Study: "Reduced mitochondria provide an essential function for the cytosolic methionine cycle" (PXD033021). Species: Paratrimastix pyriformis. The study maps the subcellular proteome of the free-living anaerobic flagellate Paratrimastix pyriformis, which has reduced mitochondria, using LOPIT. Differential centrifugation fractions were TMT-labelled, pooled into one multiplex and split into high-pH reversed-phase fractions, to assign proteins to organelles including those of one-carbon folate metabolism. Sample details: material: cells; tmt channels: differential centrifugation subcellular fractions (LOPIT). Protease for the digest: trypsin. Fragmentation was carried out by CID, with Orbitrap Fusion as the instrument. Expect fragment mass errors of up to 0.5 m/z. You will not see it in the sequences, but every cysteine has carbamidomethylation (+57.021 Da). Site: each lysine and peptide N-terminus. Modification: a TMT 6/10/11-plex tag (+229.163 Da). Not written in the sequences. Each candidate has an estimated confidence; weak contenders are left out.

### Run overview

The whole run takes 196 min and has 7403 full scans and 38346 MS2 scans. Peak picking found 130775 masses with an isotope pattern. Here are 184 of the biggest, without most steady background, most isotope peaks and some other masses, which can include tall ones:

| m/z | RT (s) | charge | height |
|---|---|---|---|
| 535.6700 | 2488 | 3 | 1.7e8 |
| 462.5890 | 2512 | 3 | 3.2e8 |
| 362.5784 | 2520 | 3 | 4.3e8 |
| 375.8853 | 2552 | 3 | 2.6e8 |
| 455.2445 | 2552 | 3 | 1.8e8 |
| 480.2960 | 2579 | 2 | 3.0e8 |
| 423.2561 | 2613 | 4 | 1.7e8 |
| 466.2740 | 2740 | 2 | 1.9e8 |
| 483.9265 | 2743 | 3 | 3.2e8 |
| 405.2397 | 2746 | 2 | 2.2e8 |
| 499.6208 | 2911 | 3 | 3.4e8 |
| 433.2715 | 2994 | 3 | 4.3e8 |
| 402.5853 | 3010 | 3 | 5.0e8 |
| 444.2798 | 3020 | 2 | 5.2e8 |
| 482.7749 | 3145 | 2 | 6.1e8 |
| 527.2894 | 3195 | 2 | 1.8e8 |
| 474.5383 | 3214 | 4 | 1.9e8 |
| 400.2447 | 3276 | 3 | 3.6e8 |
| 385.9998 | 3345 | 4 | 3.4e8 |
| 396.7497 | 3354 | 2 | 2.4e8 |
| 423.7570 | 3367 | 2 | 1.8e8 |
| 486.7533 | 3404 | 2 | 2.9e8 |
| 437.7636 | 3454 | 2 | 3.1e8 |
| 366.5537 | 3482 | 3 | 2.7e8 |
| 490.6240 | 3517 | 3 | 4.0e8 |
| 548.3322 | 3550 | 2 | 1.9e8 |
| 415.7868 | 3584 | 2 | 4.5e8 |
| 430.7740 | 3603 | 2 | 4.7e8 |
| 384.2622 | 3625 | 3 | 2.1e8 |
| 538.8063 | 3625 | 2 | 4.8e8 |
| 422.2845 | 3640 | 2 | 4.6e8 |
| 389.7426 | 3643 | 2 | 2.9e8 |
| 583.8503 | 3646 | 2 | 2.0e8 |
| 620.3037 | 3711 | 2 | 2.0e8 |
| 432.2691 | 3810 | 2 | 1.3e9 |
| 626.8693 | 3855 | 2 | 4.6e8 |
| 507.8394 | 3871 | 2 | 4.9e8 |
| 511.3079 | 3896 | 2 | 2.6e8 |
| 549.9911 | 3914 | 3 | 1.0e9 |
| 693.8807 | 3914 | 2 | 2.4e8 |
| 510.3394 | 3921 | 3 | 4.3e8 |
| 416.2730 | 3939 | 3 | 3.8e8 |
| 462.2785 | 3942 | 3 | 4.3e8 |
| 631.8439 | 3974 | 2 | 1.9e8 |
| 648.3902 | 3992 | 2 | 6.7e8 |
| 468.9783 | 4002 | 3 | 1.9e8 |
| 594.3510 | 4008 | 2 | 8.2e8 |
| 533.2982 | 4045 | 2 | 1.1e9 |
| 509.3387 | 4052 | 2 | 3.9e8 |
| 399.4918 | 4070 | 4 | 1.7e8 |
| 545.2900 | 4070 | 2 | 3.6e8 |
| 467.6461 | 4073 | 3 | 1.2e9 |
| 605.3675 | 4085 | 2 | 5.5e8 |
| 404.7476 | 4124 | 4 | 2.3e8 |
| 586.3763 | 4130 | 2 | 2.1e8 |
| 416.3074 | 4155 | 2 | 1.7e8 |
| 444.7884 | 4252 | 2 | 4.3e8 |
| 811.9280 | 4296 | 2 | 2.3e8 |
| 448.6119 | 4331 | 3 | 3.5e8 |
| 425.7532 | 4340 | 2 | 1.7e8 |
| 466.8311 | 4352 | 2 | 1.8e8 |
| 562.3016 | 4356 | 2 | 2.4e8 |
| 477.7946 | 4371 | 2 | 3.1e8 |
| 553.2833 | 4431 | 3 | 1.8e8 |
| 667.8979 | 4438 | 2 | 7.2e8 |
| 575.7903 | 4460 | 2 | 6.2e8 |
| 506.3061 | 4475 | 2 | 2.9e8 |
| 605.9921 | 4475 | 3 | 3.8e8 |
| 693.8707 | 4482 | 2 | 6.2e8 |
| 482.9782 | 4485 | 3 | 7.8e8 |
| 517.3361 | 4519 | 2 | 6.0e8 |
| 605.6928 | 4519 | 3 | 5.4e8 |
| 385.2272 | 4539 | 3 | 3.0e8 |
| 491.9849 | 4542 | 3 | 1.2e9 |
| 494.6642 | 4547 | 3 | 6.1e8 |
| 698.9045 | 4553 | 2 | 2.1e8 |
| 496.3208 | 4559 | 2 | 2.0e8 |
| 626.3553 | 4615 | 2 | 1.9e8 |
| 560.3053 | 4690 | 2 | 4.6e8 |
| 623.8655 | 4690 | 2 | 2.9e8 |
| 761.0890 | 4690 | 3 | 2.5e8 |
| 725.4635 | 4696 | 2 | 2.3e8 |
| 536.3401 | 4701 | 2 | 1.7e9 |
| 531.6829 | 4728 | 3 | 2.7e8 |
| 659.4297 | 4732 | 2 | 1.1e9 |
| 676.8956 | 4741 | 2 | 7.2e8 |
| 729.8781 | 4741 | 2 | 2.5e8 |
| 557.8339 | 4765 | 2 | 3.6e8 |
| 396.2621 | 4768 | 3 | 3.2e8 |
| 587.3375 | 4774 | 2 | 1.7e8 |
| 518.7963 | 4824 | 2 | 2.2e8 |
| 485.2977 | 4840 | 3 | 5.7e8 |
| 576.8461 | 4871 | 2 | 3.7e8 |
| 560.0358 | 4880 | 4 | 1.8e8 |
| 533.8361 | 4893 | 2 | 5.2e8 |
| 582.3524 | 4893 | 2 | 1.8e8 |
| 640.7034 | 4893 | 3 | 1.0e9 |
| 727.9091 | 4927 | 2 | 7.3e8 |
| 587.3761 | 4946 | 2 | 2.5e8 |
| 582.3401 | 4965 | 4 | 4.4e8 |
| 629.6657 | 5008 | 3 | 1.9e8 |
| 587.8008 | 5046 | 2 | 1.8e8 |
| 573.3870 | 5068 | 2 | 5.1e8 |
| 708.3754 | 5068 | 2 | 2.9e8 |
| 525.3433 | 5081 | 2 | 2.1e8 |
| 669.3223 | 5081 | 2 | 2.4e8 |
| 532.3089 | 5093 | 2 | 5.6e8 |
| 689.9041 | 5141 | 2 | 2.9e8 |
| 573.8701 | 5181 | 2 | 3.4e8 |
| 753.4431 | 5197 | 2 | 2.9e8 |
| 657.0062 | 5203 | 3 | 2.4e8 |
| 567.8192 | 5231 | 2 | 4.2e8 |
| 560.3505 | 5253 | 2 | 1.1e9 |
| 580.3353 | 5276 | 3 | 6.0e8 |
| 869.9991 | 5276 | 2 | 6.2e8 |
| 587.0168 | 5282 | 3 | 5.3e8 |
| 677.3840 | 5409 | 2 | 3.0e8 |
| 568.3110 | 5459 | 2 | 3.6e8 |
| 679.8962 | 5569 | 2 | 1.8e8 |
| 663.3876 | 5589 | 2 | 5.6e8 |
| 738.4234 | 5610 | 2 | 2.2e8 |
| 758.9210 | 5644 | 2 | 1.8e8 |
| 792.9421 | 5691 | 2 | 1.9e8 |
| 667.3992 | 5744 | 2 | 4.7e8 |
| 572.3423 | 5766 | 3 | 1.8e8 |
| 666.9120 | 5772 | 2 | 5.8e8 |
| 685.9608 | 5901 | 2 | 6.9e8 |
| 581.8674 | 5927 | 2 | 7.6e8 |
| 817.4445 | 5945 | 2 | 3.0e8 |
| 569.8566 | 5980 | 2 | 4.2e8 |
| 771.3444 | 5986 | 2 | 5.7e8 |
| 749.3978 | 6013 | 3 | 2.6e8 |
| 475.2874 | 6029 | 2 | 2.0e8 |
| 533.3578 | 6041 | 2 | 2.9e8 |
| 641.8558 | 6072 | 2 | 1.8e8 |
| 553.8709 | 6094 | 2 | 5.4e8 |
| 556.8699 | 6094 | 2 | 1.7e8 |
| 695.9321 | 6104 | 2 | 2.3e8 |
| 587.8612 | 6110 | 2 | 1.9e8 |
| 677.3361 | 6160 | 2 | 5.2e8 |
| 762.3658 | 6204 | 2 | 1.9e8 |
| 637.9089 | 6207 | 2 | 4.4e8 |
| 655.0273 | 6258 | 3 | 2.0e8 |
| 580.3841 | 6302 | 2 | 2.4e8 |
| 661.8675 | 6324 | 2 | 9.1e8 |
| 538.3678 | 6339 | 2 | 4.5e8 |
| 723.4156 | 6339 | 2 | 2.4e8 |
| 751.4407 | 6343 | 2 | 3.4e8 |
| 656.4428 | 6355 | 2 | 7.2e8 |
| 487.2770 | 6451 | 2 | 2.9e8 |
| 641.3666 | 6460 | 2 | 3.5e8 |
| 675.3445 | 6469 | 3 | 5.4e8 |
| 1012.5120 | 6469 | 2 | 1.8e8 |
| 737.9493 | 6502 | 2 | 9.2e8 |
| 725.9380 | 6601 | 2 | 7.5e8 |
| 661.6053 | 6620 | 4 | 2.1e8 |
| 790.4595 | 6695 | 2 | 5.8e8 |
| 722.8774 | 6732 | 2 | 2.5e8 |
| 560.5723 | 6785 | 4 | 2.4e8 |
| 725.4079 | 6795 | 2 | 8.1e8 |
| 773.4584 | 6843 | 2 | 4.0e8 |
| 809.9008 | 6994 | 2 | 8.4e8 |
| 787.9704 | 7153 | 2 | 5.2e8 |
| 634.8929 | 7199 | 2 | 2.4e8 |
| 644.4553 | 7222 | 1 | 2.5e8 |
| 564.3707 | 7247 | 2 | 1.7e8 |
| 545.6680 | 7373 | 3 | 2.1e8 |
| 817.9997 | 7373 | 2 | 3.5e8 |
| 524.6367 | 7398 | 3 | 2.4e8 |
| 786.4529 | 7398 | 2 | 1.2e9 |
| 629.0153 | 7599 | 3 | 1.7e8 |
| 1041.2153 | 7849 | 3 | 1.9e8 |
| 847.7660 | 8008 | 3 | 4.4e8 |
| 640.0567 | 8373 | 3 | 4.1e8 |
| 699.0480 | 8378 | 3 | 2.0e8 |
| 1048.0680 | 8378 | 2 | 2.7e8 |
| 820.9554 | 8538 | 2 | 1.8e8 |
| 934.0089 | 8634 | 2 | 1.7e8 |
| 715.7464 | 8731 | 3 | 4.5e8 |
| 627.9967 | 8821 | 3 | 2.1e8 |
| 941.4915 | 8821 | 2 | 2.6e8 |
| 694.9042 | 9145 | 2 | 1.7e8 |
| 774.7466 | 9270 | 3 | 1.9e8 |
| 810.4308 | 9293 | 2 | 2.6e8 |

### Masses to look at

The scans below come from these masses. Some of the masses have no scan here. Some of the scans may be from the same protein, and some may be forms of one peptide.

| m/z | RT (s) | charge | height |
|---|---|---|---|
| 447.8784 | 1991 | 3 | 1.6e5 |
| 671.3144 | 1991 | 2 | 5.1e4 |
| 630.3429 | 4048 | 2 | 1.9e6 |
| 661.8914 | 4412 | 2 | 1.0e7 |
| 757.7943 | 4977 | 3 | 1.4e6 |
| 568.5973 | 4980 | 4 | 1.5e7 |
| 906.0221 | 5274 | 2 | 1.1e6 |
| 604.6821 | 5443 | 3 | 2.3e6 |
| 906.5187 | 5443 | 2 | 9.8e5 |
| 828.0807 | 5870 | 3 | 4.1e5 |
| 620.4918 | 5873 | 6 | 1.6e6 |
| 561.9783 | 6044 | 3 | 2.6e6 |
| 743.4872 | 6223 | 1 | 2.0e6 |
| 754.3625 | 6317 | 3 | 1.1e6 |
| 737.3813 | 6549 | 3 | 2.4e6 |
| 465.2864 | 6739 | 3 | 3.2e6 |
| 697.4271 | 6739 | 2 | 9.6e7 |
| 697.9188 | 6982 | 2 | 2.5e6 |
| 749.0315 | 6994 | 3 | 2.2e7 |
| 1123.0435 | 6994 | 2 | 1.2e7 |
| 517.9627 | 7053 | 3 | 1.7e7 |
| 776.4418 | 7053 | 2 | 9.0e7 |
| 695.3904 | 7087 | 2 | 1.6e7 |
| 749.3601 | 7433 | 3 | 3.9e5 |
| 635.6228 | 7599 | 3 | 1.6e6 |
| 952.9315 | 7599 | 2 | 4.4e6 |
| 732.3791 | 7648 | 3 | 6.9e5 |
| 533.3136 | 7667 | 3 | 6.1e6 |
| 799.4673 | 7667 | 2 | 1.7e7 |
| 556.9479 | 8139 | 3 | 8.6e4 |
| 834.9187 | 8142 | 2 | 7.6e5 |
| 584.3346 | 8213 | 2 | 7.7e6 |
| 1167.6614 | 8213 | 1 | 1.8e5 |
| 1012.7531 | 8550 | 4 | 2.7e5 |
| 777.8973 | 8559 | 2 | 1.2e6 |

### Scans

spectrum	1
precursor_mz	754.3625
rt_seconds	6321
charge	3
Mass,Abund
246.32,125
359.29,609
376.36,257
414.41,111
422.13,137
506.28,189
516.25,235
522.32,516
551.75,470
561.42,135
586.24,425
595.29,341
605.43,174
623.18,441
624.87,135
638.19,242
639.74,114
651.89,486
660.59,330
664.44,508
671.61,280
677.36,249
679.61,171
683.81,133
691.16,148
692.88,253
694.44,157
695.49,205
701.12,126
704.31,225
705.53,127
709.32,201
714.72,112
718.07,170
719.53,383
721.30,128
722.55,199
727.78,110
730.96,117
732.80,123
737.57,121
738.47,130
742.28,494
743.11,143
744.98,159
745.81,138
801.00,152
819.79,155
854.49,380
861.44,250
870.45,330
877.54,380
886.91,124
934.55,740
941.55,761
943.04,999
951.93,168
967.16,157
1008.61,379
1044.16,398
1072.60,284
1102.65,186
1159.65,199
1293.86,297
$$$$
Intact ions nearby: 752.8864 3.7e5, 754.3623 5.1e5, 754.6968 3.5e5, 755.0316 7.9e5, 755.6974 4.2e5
Proposed peptide: IAM(ox)VGCGPASMSCATYLAR, probability 0.99
Ion assignments: b16-H2O^2 943.04; y8 941.55; b7 934.55; y3 359.29; y4 522.32; y12^2 664.44; b11-H2O^2 651.89; b9^2 551.75; b18^2 1044.16; b6 877.54; y7 854.49; b17^2 1008.61; b10^2 595.29; b4 or b11^2 660.59; b15^2 870.45; y9 1072.60; y13^2 692.88; b15-H2O^2 861.44; b12^2 704.31; b12-H2O^2 695.49; y10 1159.65; b9 1102.65; y5-H2O 605.43; y6 694.44; b3 561.42; y2 246.32; b2 414.41

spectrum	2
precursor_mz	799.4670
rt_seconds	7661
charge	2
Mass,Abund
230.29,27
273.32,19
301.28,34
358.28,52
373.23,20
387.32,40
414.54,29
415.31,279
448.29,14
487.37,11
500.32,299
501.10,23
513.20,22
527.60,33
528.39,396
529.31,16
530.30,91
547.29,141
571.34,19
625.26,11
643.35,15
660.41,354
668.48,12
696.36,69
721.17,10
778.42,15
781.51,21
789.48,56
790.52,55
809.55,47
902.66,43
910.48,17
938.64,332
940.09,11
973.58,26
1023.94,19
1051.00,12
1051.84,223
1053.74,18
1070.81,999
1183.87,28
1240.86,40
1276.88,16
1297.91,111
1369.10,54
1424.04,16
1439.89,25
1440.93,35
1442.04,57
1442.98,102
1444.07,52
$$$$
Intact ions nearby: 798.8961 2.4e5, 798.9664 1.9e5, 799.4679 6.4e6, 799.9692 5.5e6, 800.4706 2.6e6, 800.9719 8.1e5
Proposed peptide: AGGIPAIEIPQFR, probability 0.99
Ion assignments: y9 1070.81; b4 528.39; y5 660.41; b8 938.64; a4 500.32; b3 415.31; b9 1051.84; y4 547.29; y12 1297.91; y4-NH3 530.30; b6 696.36; y6 789.48; b2 358.28; b7 809.55; y7 902.66; y11 1240.86; a3 387.32; b1 301.28; y10 1183.87; y8 973.58; a7 781.51; b11 1276.88

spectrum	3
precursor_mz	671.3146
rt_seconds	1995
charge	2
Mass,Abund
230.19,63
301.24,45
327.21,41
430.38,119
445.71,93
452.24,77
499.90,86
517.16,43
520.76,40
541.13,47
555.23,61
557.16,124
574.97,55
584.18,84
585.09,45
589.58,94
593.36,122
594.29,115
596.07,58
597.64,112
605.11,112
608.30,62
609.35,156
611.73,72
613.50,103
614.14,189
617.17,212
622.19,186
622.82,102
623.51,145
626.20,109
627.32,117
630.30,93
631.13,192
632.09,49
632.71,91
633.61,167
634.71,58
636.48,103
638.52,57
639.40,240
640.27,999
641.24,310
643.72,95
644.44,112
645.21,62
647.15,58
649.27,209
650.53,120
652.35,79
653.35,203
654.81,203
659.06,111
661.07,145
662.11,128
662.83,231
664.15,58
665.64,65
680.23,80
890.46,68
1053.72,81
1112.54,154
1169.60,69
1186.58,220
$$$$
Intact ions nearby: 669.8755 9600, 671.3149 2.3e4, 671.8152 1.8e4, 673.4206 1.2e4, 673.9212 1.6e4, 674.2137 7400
Proposed peptide: AECHYYNR, probability 0.90
Ion assignments: b2 430.38; y3 452.24; b5 890.46; b1 301.24

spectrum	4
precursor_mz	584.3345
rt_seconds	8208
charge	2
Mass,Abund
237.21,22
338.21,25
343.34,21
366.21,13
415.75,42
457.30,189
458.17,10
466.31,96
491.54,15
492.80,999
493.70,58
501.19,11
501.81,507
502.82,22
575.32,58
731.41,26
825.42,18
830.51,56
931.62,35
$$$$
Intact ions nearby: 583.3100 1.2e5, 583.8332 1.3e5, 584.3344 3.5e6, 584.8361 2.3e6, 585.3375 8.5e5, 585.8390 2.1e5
Proposed peptide: IPYQVTAF, probability 0.90
Ion assignments: b5 830.51; b6 931.62; b4 731.41; y3 338.21; y2 237.21; b1 343.34; y7 825.42

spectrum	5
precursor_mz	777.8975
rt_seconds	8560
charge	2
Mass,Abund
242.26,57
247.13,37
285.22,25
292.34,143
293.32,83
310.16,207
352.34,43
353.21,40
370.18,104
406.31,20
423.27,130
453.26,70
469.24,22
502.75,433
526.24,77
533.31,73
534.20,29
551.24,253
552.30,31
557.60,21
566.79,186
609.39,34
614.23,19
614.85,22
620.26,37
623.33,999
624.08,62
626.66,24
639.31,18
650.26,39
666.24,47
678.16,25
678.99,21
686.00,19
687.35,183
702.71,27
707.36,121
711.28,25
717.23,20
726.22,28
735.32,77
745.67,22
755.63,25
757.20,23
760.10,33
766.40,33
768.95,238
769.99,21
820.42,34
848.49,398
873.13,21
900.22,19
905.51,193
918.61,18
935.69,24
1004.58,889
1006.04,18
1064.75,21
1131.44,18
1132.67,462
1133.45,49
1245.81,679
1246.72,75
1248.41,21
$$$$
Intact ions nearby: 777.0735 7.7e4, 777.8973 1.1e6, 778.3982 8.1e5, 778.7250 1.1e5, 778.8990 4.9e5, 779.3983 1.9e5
Proposed peptide: MMQDLGVQIQY, probability 0.99
Ion assignments: b7 1004.58; b9 1245.81; b8 1132.67; b5 848.49; y4 551.24; prec-H2O^2 768.95; y2 310.16; b6 905.51; y3 423.27; y6 or a4 707.36; b4 735.32; b9 M+1 1246.72; y4-H2O 533.31; b3 620.26; y4 M+1 552.30; y4-H2O M+1 534.20

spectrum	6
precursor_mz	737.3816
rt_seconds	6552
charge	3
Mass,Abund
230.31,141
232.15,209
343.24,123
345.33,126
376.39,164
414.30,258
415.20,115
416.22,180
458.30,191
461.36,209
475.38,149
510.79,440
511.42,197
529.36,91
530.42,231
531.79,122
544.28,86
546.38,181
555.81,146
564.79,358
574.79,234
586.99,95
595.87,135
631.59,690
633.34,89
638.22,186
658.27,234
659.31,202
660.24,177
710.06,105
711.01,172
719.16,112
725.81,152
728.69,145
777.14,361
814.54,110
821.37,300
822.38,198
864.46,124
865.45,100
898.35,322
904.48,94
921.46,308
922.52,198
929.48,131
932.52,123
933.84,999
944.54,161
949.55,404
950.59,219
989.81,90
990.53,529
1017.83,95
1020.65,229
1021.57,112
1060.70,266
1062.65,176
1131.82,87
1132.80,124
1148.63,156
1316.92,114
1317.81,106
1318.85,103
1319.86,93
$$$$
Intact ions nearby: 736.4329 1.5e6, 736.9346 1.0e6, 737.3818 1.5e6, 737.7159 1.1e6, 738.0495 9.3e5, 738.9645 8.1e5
Proposed peptide: M(ox)MQDLGVQIQYNQALGR, probability 0.50; else MM(ox)QDLGVQIQYNQALGR, probability 0.50
These differ only in where the modification sits.
Ion assignments (top candidate): b14^2 933.84; b9^2 631.59; b7^2 510.79; y8 949.55; b11^2 777.14; b13^2 898.35; b6 921.46; y7 821.37; y6 658.27; b8^2 574.79; b7 1020.65; y8 M+1 950.59; y2 232.15; b6 M+1 922.52; y7 M+1 822.38; y4 416.22; y9 1062.65; b8 1148.63; y8^2 475.38; y10^2 595.87; y3 345.33; b5 864.46; y9^2 531.79; b7 M+1 1021.57; b6-NH3 904.48; y5 544.28

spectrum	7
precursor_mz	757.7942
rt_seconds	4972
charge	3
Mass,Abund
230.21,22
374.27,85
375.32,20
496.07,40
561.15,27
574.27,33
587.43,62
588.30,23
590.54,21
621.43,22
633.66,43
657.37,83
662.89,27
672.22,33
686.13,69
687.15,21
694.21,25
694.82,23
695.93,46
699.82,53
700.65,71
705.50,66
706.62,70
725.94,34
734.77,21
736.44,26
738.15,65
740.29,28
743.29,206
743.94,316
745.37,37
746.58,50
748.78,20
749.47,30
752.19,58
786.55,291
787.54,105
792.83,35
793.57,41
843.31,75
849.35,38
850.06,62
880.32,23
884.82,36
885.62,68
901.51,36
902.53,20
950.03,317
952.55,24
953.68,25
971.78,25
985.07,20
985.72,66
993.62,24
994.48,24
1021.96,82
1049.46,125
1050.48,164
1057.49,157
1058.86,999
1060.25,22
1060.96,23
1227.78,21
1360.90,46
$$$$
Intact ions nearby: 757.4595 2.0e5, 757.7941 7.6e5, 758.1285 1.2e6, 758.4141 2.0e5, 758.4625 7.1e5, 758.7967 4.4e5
Proposed peptide: KLPSKEDVIAEAQR, probability 0.99
Ion assignments: b11^2 950.03; b7^2 743.94; y7 or y12^2 786.55; b13^2 1049.46; y3 374.27; b12^3 657.37; y13^2 843.31; b2 700.65; y11^2 738.15; b1 587.43; b4 884.82; y8 901.51; y5 574.27; b1 M+1 588.30; y3 M+1 375.32; y8 M+1 902.53

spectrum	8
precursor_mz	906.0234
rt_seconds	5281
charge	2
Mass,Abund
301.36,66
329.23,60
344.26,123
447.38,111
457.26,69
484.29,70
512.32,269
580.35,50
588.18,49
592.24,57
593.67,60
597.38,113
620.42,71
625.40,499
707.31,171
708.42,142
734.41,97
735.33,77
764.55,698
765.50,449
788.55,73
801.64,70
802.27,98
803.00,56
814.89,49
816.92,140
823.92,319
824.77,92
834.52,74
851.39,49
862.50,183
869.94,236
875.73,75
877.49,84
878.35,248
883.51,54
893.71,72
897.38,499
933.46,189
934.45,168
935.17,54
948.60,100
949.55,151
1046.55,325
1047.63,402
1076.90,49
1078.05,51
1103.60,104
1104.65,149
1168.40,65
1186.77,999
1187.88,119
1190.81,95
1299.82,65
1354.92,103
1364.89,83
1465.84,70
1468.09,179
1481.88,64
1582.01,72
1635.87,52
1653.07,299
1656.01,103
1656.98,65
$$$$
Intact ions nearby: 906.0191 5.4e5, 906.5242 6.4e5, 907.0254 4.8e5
Proposed peptide: NPAIPETANLNAK, probability 0.98
Ion assignments: y9 1186.77; b4 625.40; prec-H2O^2 897.38; b3 512.32; b1 344.26; y9 M+1 1187.88; a4 597.38; y2 447.38; y12^2 734.41; b11 1364.89; b6-NH3 834.52; y5 788.55; a3 484.29; y10 1299.82; b6 851.39

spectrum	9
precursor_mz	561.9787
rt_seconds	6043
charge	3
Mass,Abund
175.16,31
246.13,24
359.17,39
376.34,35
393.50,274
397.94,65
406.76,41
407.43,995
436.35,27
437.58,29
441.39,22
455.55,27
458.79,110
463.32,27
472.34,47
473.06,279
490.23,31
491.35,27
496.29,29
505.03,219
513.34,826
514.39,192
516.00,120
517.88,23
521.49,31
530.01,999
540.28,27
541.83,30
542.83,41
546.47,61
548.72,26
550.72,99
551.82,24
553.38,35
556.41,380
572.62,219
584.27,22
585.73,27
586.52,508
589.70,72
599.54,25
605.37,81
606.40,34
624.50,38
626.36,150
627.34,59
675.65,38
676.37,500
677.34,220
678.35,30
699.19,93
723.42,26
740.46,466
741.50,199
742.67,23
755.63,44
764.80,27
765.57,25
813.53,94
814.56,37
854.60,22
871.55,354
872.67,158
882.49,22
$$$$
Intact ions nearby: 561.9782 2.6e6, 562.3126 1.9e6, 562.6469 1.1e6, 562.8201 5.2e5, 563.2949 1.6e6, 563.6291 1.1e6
Proposed peptide: EVFAHMNIPQIR, probability 0.99
Ion assignments: b7^2 530.01; b5^2 407.43; y4 513.34; b8^2 586.52; b4 676.37; y6 740.46; y7 871.55; b6^2 473.06; b4 M+1 677.34; y8^2 505.03; y6 M+1 741.50; y4 M+1 514.39; y7 M+1 872.67; y5 626.36; b5 813.53; b10^2 699.19; b3 605.37; y5 M+1 627.34; b1 359.17; b5 M+1 814.56; b3 M+1 606.40; y1 175.16; y7^2 436.35; y9^2 540.28

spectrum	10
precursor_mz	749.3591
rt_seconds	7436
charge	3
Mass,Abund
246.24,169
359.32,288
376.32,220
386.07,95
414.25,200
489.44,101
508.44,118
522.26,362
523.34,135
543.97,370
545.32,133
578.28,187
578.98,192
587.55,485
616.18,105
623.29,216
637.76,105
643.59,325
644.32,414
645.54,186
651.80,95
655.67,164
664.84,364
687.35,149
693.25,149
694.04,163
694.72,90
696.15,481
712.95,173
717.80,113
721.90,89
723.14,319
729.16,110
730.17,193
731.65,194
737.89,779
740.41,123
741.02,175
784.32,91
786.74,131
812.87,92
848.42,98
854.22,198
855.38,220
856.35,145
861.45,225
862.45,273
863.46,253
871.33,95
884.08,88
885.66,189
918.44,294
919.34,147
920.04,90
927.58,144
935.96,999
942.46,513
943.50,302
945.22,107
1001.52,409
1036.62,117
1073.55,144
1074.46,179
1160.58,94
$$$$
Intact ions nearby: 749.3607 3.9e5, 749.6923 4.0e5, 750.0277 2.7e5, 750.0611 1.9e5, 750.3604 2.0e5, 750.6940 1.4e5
Proposed peptide: no confident match

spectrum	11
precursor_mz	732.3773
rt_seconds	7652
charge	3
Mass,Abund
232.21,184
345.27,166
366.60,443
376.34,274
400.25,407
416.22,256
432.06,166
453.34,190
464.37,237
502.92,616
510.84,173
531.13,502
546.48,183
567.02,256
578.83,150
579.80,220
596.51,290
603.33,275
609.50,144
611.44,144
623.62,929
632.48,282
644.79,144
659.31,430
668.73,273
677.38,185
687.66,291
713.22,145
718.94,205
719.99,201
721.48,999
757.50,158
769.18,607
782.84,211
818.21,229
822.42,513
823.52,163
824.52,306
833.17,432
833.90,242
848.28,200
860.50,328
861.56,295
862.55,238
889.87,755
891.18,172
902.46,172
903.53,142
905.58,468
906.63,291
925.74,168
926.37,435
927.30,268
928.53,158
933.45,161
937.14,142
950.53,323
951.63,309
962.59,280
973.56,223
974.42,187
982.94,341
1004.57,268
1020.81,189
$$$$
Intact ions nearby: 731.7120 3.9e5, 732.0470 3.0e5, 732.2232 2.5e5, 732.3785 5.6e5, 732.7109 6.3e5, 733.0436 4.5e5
Relative to scan 5, the neutral mass is about 640.33 Da heavier. The peaks in common include scan 5's b5, b6 and b7. Shifted by that mass: that scan's y2 to 950.53 (y8 here).
Proposed peptide: MMQDLGVQIQYNQ(deam)ALGR, probability 0.55; else MMQDLGVQIQYN(deam)QALGR, probability 0.30
These differ only in where the modification sits.
Ion assignments (top candidate): b9^2 623.62; b11^2 769.18; y7 822.42; b6 905.58; b14^2 926.37; y6 659.31; b15^2 982.94; y8 950.53; b10^2 687.66; b6 M+1 906.63; y10^2 596.51; b3-NH3 603.33; b7 1004.57; b8^2 567.02; y4 416.22; a2 464.37; b5 848.28; y2 232.21; y3 345.27; y7 M+1 823.52

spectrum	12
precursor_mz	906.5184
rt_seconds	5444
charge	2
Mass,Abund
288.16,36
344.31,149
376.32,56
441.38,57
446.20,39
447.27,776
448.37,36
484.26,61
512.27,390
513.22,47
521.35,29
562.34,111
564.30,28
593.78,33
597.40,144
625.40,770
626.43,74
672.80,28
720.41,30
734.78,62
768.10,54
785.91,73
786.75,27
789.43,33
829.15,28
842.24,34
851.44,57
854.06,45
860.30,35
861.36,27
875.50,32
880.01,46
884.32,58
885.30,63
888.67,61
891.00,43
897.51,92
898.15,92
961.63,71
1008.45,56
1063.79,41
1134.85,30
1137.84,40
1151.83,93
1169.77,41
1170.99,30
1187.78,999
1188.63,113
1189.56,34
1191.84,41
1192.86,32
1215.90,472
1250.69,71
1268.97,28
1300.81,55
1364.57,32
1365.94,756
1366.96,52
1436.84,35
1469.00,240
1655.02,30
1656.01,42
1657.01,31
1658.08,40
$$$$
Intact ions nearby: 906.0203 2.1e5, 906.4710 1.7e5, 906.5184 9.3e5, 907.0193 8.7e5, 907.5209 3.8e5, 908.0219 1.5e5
Against scan 8, this peptide measures about 0.99 Da heavier. The peaks in common include that scan's b1, b3, b4, b6 and y2.
Proposed peptide: NPAIPETANLN(deam)AK, probability 0.99
Ion assignments: y9 1187.78; y2 447.27; b4 625.40; b11 1365.94; b3 512.27; y12 1469.00; b1 344.31; a4 597.40; y9 M+1 1188.63; y3 562.34; prec-H2O^2 897.51; b4 M+1 626.43; y7 961.63; b10 1250.69; a3 484.26; b6 851.44; b2 441.38; y1 376.32; y10 1300.81; b11 M+1 1366.96; b3 M+1 513.22; y9-H2O 1169.77; b9 1137.84; y2 M+1 448.37; b12 1436.84; y5 789.43

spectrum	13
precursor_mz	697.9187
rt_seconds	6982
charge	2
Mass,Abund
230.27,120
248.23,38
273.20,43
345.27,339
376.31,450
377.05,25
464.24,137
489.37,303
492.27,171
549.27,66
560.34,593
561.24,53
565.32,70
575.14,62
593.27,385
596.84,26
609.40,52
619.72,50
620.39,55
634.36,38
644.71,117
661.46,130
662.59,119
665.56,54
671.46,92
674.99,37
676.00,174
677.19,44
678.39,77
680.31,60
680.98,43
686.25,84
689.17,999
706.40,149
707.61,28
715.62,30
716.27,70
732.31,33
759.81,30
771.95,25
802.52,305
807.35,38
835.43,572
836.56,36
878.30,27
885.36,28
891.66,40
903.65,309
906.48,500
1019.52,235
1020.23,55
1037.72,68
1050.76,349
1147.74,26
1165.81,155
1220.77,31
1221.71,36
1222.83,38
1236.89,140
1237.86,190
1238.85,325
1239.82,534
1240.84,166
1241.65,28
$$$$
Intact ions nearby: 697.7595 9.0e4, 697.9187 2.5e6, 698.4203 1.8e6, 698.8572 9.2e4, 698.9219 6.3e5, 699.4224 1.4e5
Proposed peptide: DFTLQ(deam)ALK, probability 0.99
Ion assignments: prec-H2O^2 689.17; y3 560.34; b5 835.43; b6 906.48; y1 376.31; b3 593.27; y7 1050.76; b1 or y4^2 345.27; y6 903.65; y5 802.52; y2 489.37; b7 1019.52; b2 492.27; b4 706.40; a2 464.24; y4-H2O 671.46; a4 678.39; a3 565.32; y3 M+1 561.24; b5 M+1 836.56

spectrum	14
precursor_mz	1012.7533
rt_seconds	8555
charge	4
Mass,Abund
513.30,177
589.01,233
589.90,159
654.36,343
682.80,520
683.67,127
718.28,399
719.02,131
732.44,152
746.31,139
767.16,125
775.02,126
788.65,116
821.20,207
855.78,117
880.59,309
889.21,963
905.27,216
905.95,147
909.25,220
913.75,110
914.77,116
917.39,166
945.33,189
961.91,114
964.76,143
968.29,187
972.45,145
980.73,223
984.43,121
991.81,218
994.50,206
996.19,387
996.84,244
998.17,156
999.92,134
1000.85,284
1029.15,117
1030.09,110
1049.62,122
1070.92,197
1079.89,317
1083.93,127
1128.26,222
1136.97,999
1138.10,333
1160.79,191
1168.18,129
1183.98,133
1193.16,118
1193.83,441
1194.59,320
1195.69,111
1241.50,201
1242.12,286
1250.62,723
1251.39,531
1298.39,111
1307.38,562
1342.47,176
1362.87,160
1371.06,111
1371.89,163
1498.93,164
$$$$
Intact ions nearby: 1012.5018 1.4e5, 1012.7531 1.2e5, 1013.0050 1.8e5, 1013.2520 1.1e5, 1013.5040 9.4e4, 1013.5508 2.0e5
Proposed peptide: GACTLNNSM(ox)LGAININTCQAATAEVFAHMNIPQIR at M+1, probability 0.75
Ion assignments: y20^2 1136.97; b17^2 996.19; y19^2 or y9 1079.89; y4 513.30; y24^2 1342.47; b5 732.44; y21^2 1193.16; y18^2 1029.15; y25^2 1371.06

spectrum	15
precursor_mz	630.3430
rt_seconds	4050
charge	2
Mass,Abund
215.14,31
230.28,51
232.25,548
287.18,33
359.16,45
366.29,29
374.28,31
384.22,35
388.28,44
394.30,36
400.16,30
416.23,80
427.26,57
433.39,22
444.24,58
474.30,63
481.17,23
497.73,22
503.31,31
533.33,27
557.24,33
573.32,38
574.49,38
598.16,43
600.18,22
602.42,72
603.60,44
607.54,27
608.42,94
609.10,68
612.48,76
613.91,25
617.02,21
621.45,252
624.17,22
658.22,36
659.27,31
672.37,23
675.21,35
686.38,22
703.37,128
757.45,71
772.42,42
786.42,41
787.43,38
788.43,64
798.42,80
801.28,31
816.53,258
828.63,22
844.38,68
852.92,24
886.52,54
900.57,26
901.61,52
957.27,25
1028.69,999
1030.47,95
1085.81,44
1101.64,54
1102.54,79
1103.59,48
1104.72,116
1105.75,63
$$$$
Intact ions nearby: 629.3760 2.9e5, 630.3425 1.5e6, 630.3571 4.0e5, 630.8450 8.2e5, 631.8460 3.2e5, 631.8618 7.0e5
Proposed peptide: EDVIAEAQR, probability 0.90
Ion assignments: prec-H2O^2 621.45; b5 757.45; b2 474.30; b6 886.52; y8 901.61; b1 359.16; b8 1085.81; y7 786.42; b3 573.32; y4 503.31; y3 374.28; b4 686.38

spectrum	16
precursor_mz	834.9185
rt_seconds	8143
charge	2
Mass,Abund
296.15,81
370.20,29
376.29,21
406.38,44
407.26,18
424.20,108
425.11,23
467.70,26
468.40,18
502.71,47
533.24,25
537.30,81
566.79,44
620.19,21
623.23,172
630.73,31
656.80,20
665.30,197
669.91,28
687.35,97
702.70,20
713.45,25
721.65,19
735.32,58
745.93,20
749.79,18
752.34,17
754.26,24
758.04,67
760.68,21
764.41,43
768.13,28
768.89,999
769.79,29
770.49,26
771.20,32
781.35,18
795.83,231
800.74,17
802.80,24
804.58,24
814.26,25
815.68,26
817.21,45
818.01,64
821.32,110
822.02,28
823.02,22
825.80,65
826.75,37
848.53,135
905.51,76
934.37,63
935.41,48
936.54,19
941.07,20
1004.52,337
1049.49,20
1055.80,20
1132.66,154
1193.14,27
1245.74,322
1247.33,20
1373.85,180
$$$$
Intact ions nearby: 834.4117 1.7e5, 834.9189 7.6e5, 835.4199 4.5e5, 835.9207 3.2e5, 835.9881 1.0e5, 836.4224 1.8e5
Relative to scan 5, the neutral mass is about 114.04 Da heavier. Shared peaks include that scan's b3, b4, b5, b6, b7, b8 and b9. Moved by the same mass: scan 5's y2 to 424.20 (y3 here), y3 to 537.30 (y4 here), y4 to 665.30 (y5 here).
Proposed peptide: MMQDLGVQIQYN, probability 0.99
Ion assignments: b7 1004.52; b9 1245.74; y5 665.30; b10 1373.85; b8 1132.66; b5 848.53; y7 821.32; y3 424.20; y2 296.15; y4 537.30; b6 905.51; b4 735.32; y6 764.41; y3 M+1 425.11; b3 620.19

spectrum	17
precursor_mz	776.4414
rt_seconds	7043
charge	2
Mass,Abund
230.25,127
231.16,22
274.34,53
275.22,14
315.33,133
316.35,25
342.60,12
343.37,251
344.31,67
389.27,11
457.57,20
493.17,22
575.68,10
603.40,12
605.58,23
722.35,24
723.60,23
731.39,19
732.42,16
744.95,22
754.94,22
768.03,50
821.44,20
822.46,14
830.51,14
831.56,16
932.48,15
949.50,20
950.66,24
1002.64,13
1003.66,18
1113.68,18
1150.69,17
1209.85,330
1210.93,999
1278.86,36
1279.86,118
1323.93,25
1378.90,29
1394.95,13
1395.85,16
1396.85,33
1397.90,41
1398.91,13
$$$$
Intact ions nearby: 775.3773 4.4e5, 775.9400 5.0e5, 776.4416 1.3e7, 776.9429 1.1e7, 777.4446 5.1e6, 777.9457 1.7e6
Compared with scan 4, the neutral mass is about 384.21 Da heavier. Shared peaks include scan 4's b1. Moved by the same mass: scan 4's y3 to 722.35 (y6 here), y7 to 1209.85 (y10 here).
Proposed peptide: IPYQVTAFEVR, probability 0.99
Ion assignments: y10 1209.85; b1 343.37; a1 315.33; y2 274.34; b9 1278.86; y6 722.35; y10^2 605.58; y8 949.50

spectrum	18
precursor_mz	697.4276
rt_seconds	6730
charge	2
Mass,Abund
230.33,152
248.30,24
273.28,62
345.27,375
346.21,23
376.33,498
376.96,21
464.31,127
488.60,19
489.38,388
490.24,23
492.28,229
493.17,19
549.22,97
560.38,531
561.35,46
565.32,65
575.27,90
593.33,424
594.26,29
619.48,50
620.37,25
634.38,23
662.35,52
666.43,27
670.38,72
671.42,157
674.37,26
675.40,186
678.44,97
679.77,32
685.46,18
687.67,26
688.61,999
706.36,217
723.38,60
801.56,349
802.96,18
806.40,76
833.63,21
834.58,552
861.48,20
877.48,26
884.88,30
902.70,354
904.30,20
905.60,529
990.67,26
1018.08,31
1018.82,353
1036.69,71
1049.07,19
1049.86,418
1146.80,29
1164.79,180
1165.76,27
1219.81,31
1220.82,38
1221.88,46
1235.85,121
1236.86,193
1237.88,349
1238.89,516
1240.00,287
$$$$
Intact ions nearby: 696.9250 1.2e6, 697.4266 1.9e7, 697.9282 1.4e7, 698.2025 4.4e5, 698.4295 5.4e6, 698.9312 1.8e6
Against scan 13, the neutral mass is about 0.98 Da lighter. Recurring here: that scan's b2, b3, b4, y1, y2 and y3.
Proposed peptide: DFTLQALK, probability 0.99
Ion assignments: b5 834.58; y3 560.38; b6 905.60; y1 376.33; b3 593.33; y7 1049.86; y2 489.38; b1 345.27; y6 902.70; b7 1018.82; y5 801.56; b2 492.28; b4 706.36; y4-NH3 671.42; a2 464.31; a4 678.44; b3-H2O 575.27; a3 565.32; y3 M+1 561.35; b3 M+1 594.26; a6 877.48; a7 990.67; y2 M+1 490.24; b2 M+1 493.17

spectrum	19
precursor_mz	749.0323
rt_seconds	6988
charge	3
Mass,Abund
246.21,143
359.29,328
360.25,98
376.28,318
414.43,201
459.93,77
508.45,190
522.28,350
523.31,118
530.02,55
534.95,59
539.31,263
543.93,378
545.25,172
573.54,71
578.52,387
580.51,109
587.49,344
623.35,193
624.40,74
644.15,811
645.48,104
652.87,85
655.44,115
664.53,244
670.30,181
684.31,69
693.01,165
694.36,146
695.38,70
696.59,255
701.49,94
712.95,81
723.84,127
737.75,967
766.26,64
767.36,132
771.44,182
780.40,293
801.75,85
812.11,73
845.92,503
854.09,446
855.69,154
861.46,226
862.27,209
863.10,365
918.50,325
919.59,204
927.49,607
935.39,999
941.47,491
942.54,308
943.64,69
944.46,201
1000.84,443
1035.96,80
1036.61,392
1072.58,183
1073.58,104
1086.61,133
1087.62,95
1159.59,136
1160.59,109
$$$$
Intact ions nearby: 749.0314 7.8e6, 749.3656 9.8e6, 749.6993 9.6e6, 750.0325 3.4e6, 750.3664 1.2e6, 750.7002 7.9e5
Compared with scan 1, this peptide measures about 15.99 Da lighter. The peaks in common include scan 1's y3, y4, y6, y8, y9, y10, y12^2 and y13^2. Moved by the same mass, divided by the ion's charge: that scan's b3 to 545.25, b6 to 861.46, b7 to 918.50, b9 to 1086.61, b9^2 to 543.93.
Proposed peptide: IAMVGCGPASMSCATYLAR, probability 0.99
Ion assignments: y8 941.47; b17^2 1000.84; b10-H2O^2 578.52; b9^2 543.93; y4 522.28; b10^2 587.49; y3 359.29; b7 918.50; y8 M+1 942.54; b12^2 696.59; y12^2 664.53; b6 861.46; b7 M+1 919.59; b2 414.43; y5 623.35; b8^2 508.45; y9 1072.58; b3 545.25; y13^2 693.01; y6 694.36; y2 246.21; y10 1159.59; b9 1086.61; b13-H2O^2 767.36; y4 M+1 523.31; y12-H2O^2 655.44; y10^2 580.51; y10 M+1 1160.59; y9 M+1 1073.58; y3 M+1 360.25; b9 M+1 1087.62; b5 701.49; b11^2 652.87; y15^2 801.75; b18^2 1035.96; b7^2 459.93; y5 M+1 624.40; b14^2 812.11; y6 M+1 695.38; b9-H2O^2 534.95

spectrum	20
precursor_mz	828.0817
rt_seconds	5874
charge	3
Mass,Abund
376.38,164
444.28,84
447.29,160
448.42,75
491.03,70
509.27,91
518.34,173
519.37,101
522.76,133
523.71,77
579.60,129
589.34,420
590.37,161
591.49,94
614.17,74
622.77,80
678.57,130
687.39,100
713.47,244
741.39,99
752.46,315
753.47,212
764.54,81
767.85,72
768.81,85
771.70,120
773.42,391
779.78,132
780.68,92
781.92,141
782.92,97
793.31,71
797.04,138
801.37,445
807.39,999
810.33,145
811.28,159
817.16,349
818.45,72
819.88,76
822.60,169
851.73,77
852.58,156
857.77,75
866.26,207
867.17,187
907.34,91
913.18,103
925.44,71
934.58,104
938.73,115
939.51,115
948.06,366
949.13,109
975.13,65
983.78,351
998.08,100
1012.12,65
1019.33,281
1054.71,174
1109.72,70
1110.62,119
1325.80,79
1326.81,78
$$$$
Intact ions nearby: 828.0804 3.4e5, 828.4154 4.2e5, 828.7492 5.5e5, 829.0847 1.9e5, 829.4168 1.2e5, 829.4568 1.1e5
Proposed peptide: VDQM(ox)MGHLSEGNWYAAAK, probability 0.50; else VDQMM(ox)GHLSEGNWYAAAK, probability 0.45
These differ only in where the modification sits.
Ion assignments (top candidate): y4 589.34; y13^2 817.16; y5 752.46; b13^2 866.26; y3 518.34; y1 376.38; y4 M+1 590.37; y2 447.29; b7^2 522.76; b10^2 687.39; b6 907.34; b2 444.28; b9^2 622.77; y10 1325.80; y10 M+1 1326.81; y8 1109.72

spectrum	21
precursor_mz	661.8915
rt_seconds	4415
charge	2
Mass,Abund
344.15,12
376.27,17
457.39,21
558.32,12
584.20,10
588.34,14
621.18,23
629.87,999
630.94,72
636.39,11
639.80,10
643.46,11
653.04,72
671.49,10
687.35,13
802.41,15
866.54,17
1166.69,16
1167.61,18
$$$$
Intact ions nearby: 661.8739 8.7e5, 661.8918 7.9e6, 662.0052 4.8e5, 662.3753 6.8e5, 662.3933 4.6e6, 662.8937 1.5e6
Proposed peptide: NITIM(ox)EK, probability 0.85; else NLTM(ox)EIK, probability 0.05
More than one peptide fits the precursor and some of the fragments.
Ion assignments (top candidate): prec-H2O^2 653.04; b2 457.39; y1 376.27; b4 671.49

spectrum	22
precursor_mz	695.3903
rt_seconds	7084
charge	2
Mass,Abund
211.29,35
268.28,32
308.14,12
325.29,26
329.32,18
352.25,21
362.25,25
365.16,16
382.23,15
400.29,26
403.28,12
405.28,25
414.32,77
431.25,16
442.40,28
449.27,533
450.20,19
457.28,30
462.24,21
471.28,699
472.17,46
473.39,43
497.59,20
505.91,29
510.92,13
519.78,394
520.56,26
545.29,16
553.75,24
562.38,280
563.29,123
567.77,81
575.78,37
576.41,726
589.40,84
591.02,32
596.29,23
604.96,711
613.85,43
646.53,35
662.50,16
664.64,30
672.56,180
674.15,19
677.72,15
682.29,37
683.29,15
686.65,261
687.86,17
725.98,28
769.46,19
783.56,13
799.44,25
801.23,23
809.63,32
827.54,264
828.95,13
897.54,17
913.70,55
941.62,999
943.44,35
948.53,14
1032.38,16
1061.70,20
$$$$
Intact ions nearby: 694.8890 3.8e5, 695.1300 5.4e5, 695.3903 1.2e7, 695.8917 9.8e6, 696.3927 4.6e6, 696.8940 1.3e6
Proposed peptide: VLFTHNPLGY, probability 0.99
Ion assignments: b6 941.62; b8^2 576.41; b9^2 604.96; b6^2 471.28; y4 449.27; b7^2 519.78; b5 827.54; prec-H2O^2 686.65; b4-H2O 672.56; y5 563.29; b3 589.40; a2 414.32; b5-H2O 809.63; b2 442.40; y3 352.25; y4 M+1 450.20

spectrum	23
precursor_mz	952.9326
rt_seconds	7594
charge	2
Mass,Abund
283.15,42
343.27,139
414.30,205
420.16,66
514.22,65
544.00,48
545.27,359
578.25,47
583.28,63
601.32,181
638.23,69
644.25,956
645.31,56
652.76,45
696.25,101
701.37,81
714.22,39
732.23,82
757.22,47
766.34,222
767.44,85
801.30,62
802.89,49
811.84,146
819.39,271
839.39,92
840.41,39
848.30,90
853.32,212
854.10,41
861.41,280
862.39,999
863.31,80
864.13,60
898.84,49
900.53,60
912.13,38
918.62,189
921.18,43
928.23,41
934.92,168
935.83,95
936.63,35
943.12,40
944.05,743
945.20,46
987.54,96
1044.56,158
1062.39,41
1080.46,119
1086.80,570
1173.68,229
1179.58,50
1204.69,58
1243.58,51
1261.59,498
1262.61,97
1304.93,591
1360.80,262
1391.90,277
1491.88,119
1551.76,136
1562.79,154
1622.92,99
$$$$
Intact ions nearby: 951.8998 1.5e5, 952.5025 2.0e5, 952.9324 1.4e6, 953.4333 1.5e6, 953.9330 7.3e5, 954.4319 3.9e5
Compared with scan 19, the neutral mass is about 340.22 Da lighter. Shared peaks include scan 19's b2, b3, b5, b6, b7 and b9. Moved by the same mass: that scan's y5 to 283.15 (y2 here), y8 to 601.32 (y5 here), y9 to 732.23 (y6 here), y10 to 819.39 (y7 here).
Proposed peptide: IAMVGCGPASMSCATY, probability 0.99
Ion assignments: b4 644.25; prec-H2O^2 944.05; b11 1304.93; b9 1086.80; y12 1261.59; b3 545.27; b6 861.41; b12 1391.90; y7 819.39; y13 1360.80; b10 1173.68; b2 414.30; b7 918.62; y5 601.32; y10 1044.56; y15 1562.79; b1 343.27; b13 1551.76; y14 1491.88; b14 1622.92; y12 M+1 1262.61; y9 987.54; y6 732.23; b5 701.37; y4 514.22; y5-H2O 583.28; y7-H2O 801.30; b7-H2O 900.53; y11 1204.69; b4 M+1 645.31; y12-H2O 1243.58; y2 283.15; y6-H2O 714.22

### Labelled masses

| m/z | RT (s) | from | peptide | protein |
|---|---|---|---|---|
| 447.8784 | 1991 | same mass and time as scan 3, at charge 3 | AECHYYNR | dihydropyrimidine dehydrogenase (NADP(+)) (A0ABQ8UP25) |
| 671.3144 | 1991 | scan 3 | AECHYYNR | dihydropyrimidine dehydrogenase (NADP(+)) (A0ABQ8UP25) |
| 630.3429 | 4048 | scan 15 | EDVIAEAQR | dihydropyrimidine dehydrogenase (NADP(+)) (A0ABQ8UP25) |
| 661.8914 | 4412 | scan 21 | NITIM(ox)EK | dihydropyrimidine dehydrogenase (NADP(+)) (A0ABQ8UP25) |
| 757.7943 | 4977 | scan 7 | KLPSKEDVIAEAQR | dihydropyrimidine dehydrogenase (NADP(+)) (A0ABQ8UP25) |
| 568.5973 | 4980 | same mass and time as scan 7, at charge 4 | KLPSKEDVIAEAQR | dihydropyrimidine dehydrogenase (NADP(+)) (A0ABQ8UP25) |
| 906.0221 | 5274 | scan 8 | NPAIPETANLNAK | dihydropyrimidine dehydrogenase (NADP(+)) (A0ABQ8UP25) |
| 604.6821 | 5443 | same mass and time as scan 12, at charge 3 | NPAIPETANLN(deam)AK | dihydropyrimidine dehydrogenase (NADP(+)) (A0ABQ8UP25) |
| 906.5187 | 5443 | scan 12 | NPAIPETANLN(deam)AK | dihydropyrimidine dehydrogenase (NADP(+)) (A0ABQ8UP25) |
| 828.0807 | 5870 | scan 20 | VDQM(ox)MGHLSEGNWYAAAK (site uncertain) | dihydropyrimidine dehydrogenase (NADP(+)) (A0ABQ8UP25) |
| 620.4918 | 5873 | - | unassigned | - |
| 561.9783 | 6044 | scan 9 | EVFAHMNIPQIR | dihydropyrimidine dehydrogenase (NADP(+)) (A0ABQ8UP25) |
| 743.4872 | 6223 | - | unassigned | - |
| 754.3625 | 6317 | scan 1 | IAM(ox)VGCGPASMSCATYLAR | dihydropyrimidine dehydrogenase (NADP(+)) (A0ABQ8UP25) |
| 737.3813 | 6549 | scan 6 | M(ox)MQDLGVQIQYNQALGR (site uncertain) | dihydropyrimidine dehydrogenase (NADP(+)) (A0ABQ8UP25) |
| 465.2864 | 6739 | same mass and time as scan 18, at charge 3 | DFTLQALK | dihydropyrimidine dehydrogenase (NADP(+)) (A0ABQ8UP25) |
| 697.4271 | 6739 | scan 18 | DFTLQALK | dihydropyrimidine dehydrogenase (NADP(+)) (A0ABQ8UP25) |
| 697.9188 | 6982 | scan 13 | DFTLQ(deam)ALK | dihydropyrimidine dehydrogenase (NADP(+)) (A0ABQ8UP25) |
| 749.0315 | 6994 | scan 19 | IAMVGCGPASMSCATYLAR | dihydropyrimidine dehydrogenase (NADP(+)) (A0ABQ8UP25) |
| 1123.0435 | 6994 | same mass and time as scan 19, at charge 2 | IAMVGCGPASMSCATYLAR | dihydropyrimidine dehydrogenase (NADP(+)) (A0ABQ8UP25) |
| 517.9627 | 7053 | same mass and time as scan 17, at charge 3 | IPYQVTAFEVR | dihydropyrimidine dehydrogenase (NADP(+)) (A0ABQ8UP25) |
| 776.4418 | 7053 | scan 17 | IPYQVTAFEVR | dihydropyrimidine dehydrogenase (NADP(+)) (A0ABQ8UP25) |
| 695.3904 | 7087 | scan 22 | VLFTHNPLGY | dihydropyrimidine dehydrogenase (NADP(+)) (A0ABQ8UP25) |
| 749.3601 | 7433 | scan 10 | unassigned | - |
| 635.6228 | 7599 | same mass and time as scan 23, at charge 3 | IAMVGCGPASMSCATY | dihydropyrimidine dehydrogenase (NADP(+)) (A0ABQ8UP25) |
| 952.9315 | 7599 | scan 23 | IAMVGCGPASMSCATY | dihydropyrimidine dehydrogenase (NADP(+)) (A0ABQ8UP25) |
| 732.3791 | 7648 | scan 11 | MMQDLGVQIQYNQ(deam)ALGR (site uncertain) | dihydropyrimidine dehydrogenase (NADP(+)) (A0ABQ8UP25) |
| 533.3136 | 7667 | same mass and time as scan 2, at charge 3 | AGGIPAIEIPQFR | dihydropyrimidine dehydrogenase (NADP(+)) (A0ABQ8UP25) |
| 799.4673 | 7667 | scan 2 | AGGIPAIEIPQFR | dihydropyrimidine dehydrogenase (NADP(+)) (A0ABQ8UP25) |
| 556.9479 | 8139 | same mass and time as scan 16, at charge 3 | MMQDLGVQIQYN | dihydropyrimidine dehydrogenase (NADP(+)) (A0ABQ8UP25) |
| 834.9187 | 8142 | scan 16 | MMQDLGVQIQYN | dihydropyrimidine dehydrogenase (NADP(+)) (A0ABQ8UP25) |
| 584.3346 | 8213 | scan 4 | IPYQVTAF | dihydropyrimidine dehydrogenase (NADP(+)) (A0ABQ8UP25) |
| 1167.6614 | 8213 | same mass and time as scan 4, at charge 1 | IPYQVTAF | dihydropyrimidine dehydrogenase (NADP(+)) (A0ABQ8UP25) |
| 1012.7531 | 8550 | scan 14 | GACTLNNSM(ox)LGAININTCQAATAEVFAHMNIPQIR at M+1 (uncertain) | dihydropyrimidine dehydrogenase (NADP(+)) (A0ABQ8UP25), if the peptide is right |
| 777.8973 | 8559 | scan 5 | MMQDLGVQIQY | dihydropyrimidine dehydrogenase (NADP(+)) (A0ABQ8UP25) |

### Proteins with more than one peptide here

- Scans 1, 2, 3, 4, 5, 6, 7, 8, 9, 11, 12, 13, 15, 16, 17, 18, 19, 20, 21, 22 and 23: 17 peptides of dihydropyrimidine dehydrogenase (NADP(+)) (PAPYR_2780, A0ABQ8UP25). These scans cover residues 39-46, 64-77, 96-123, 160-203, 208-214 and 218-266 of its 1051 residues. Scan 14 may belong here too.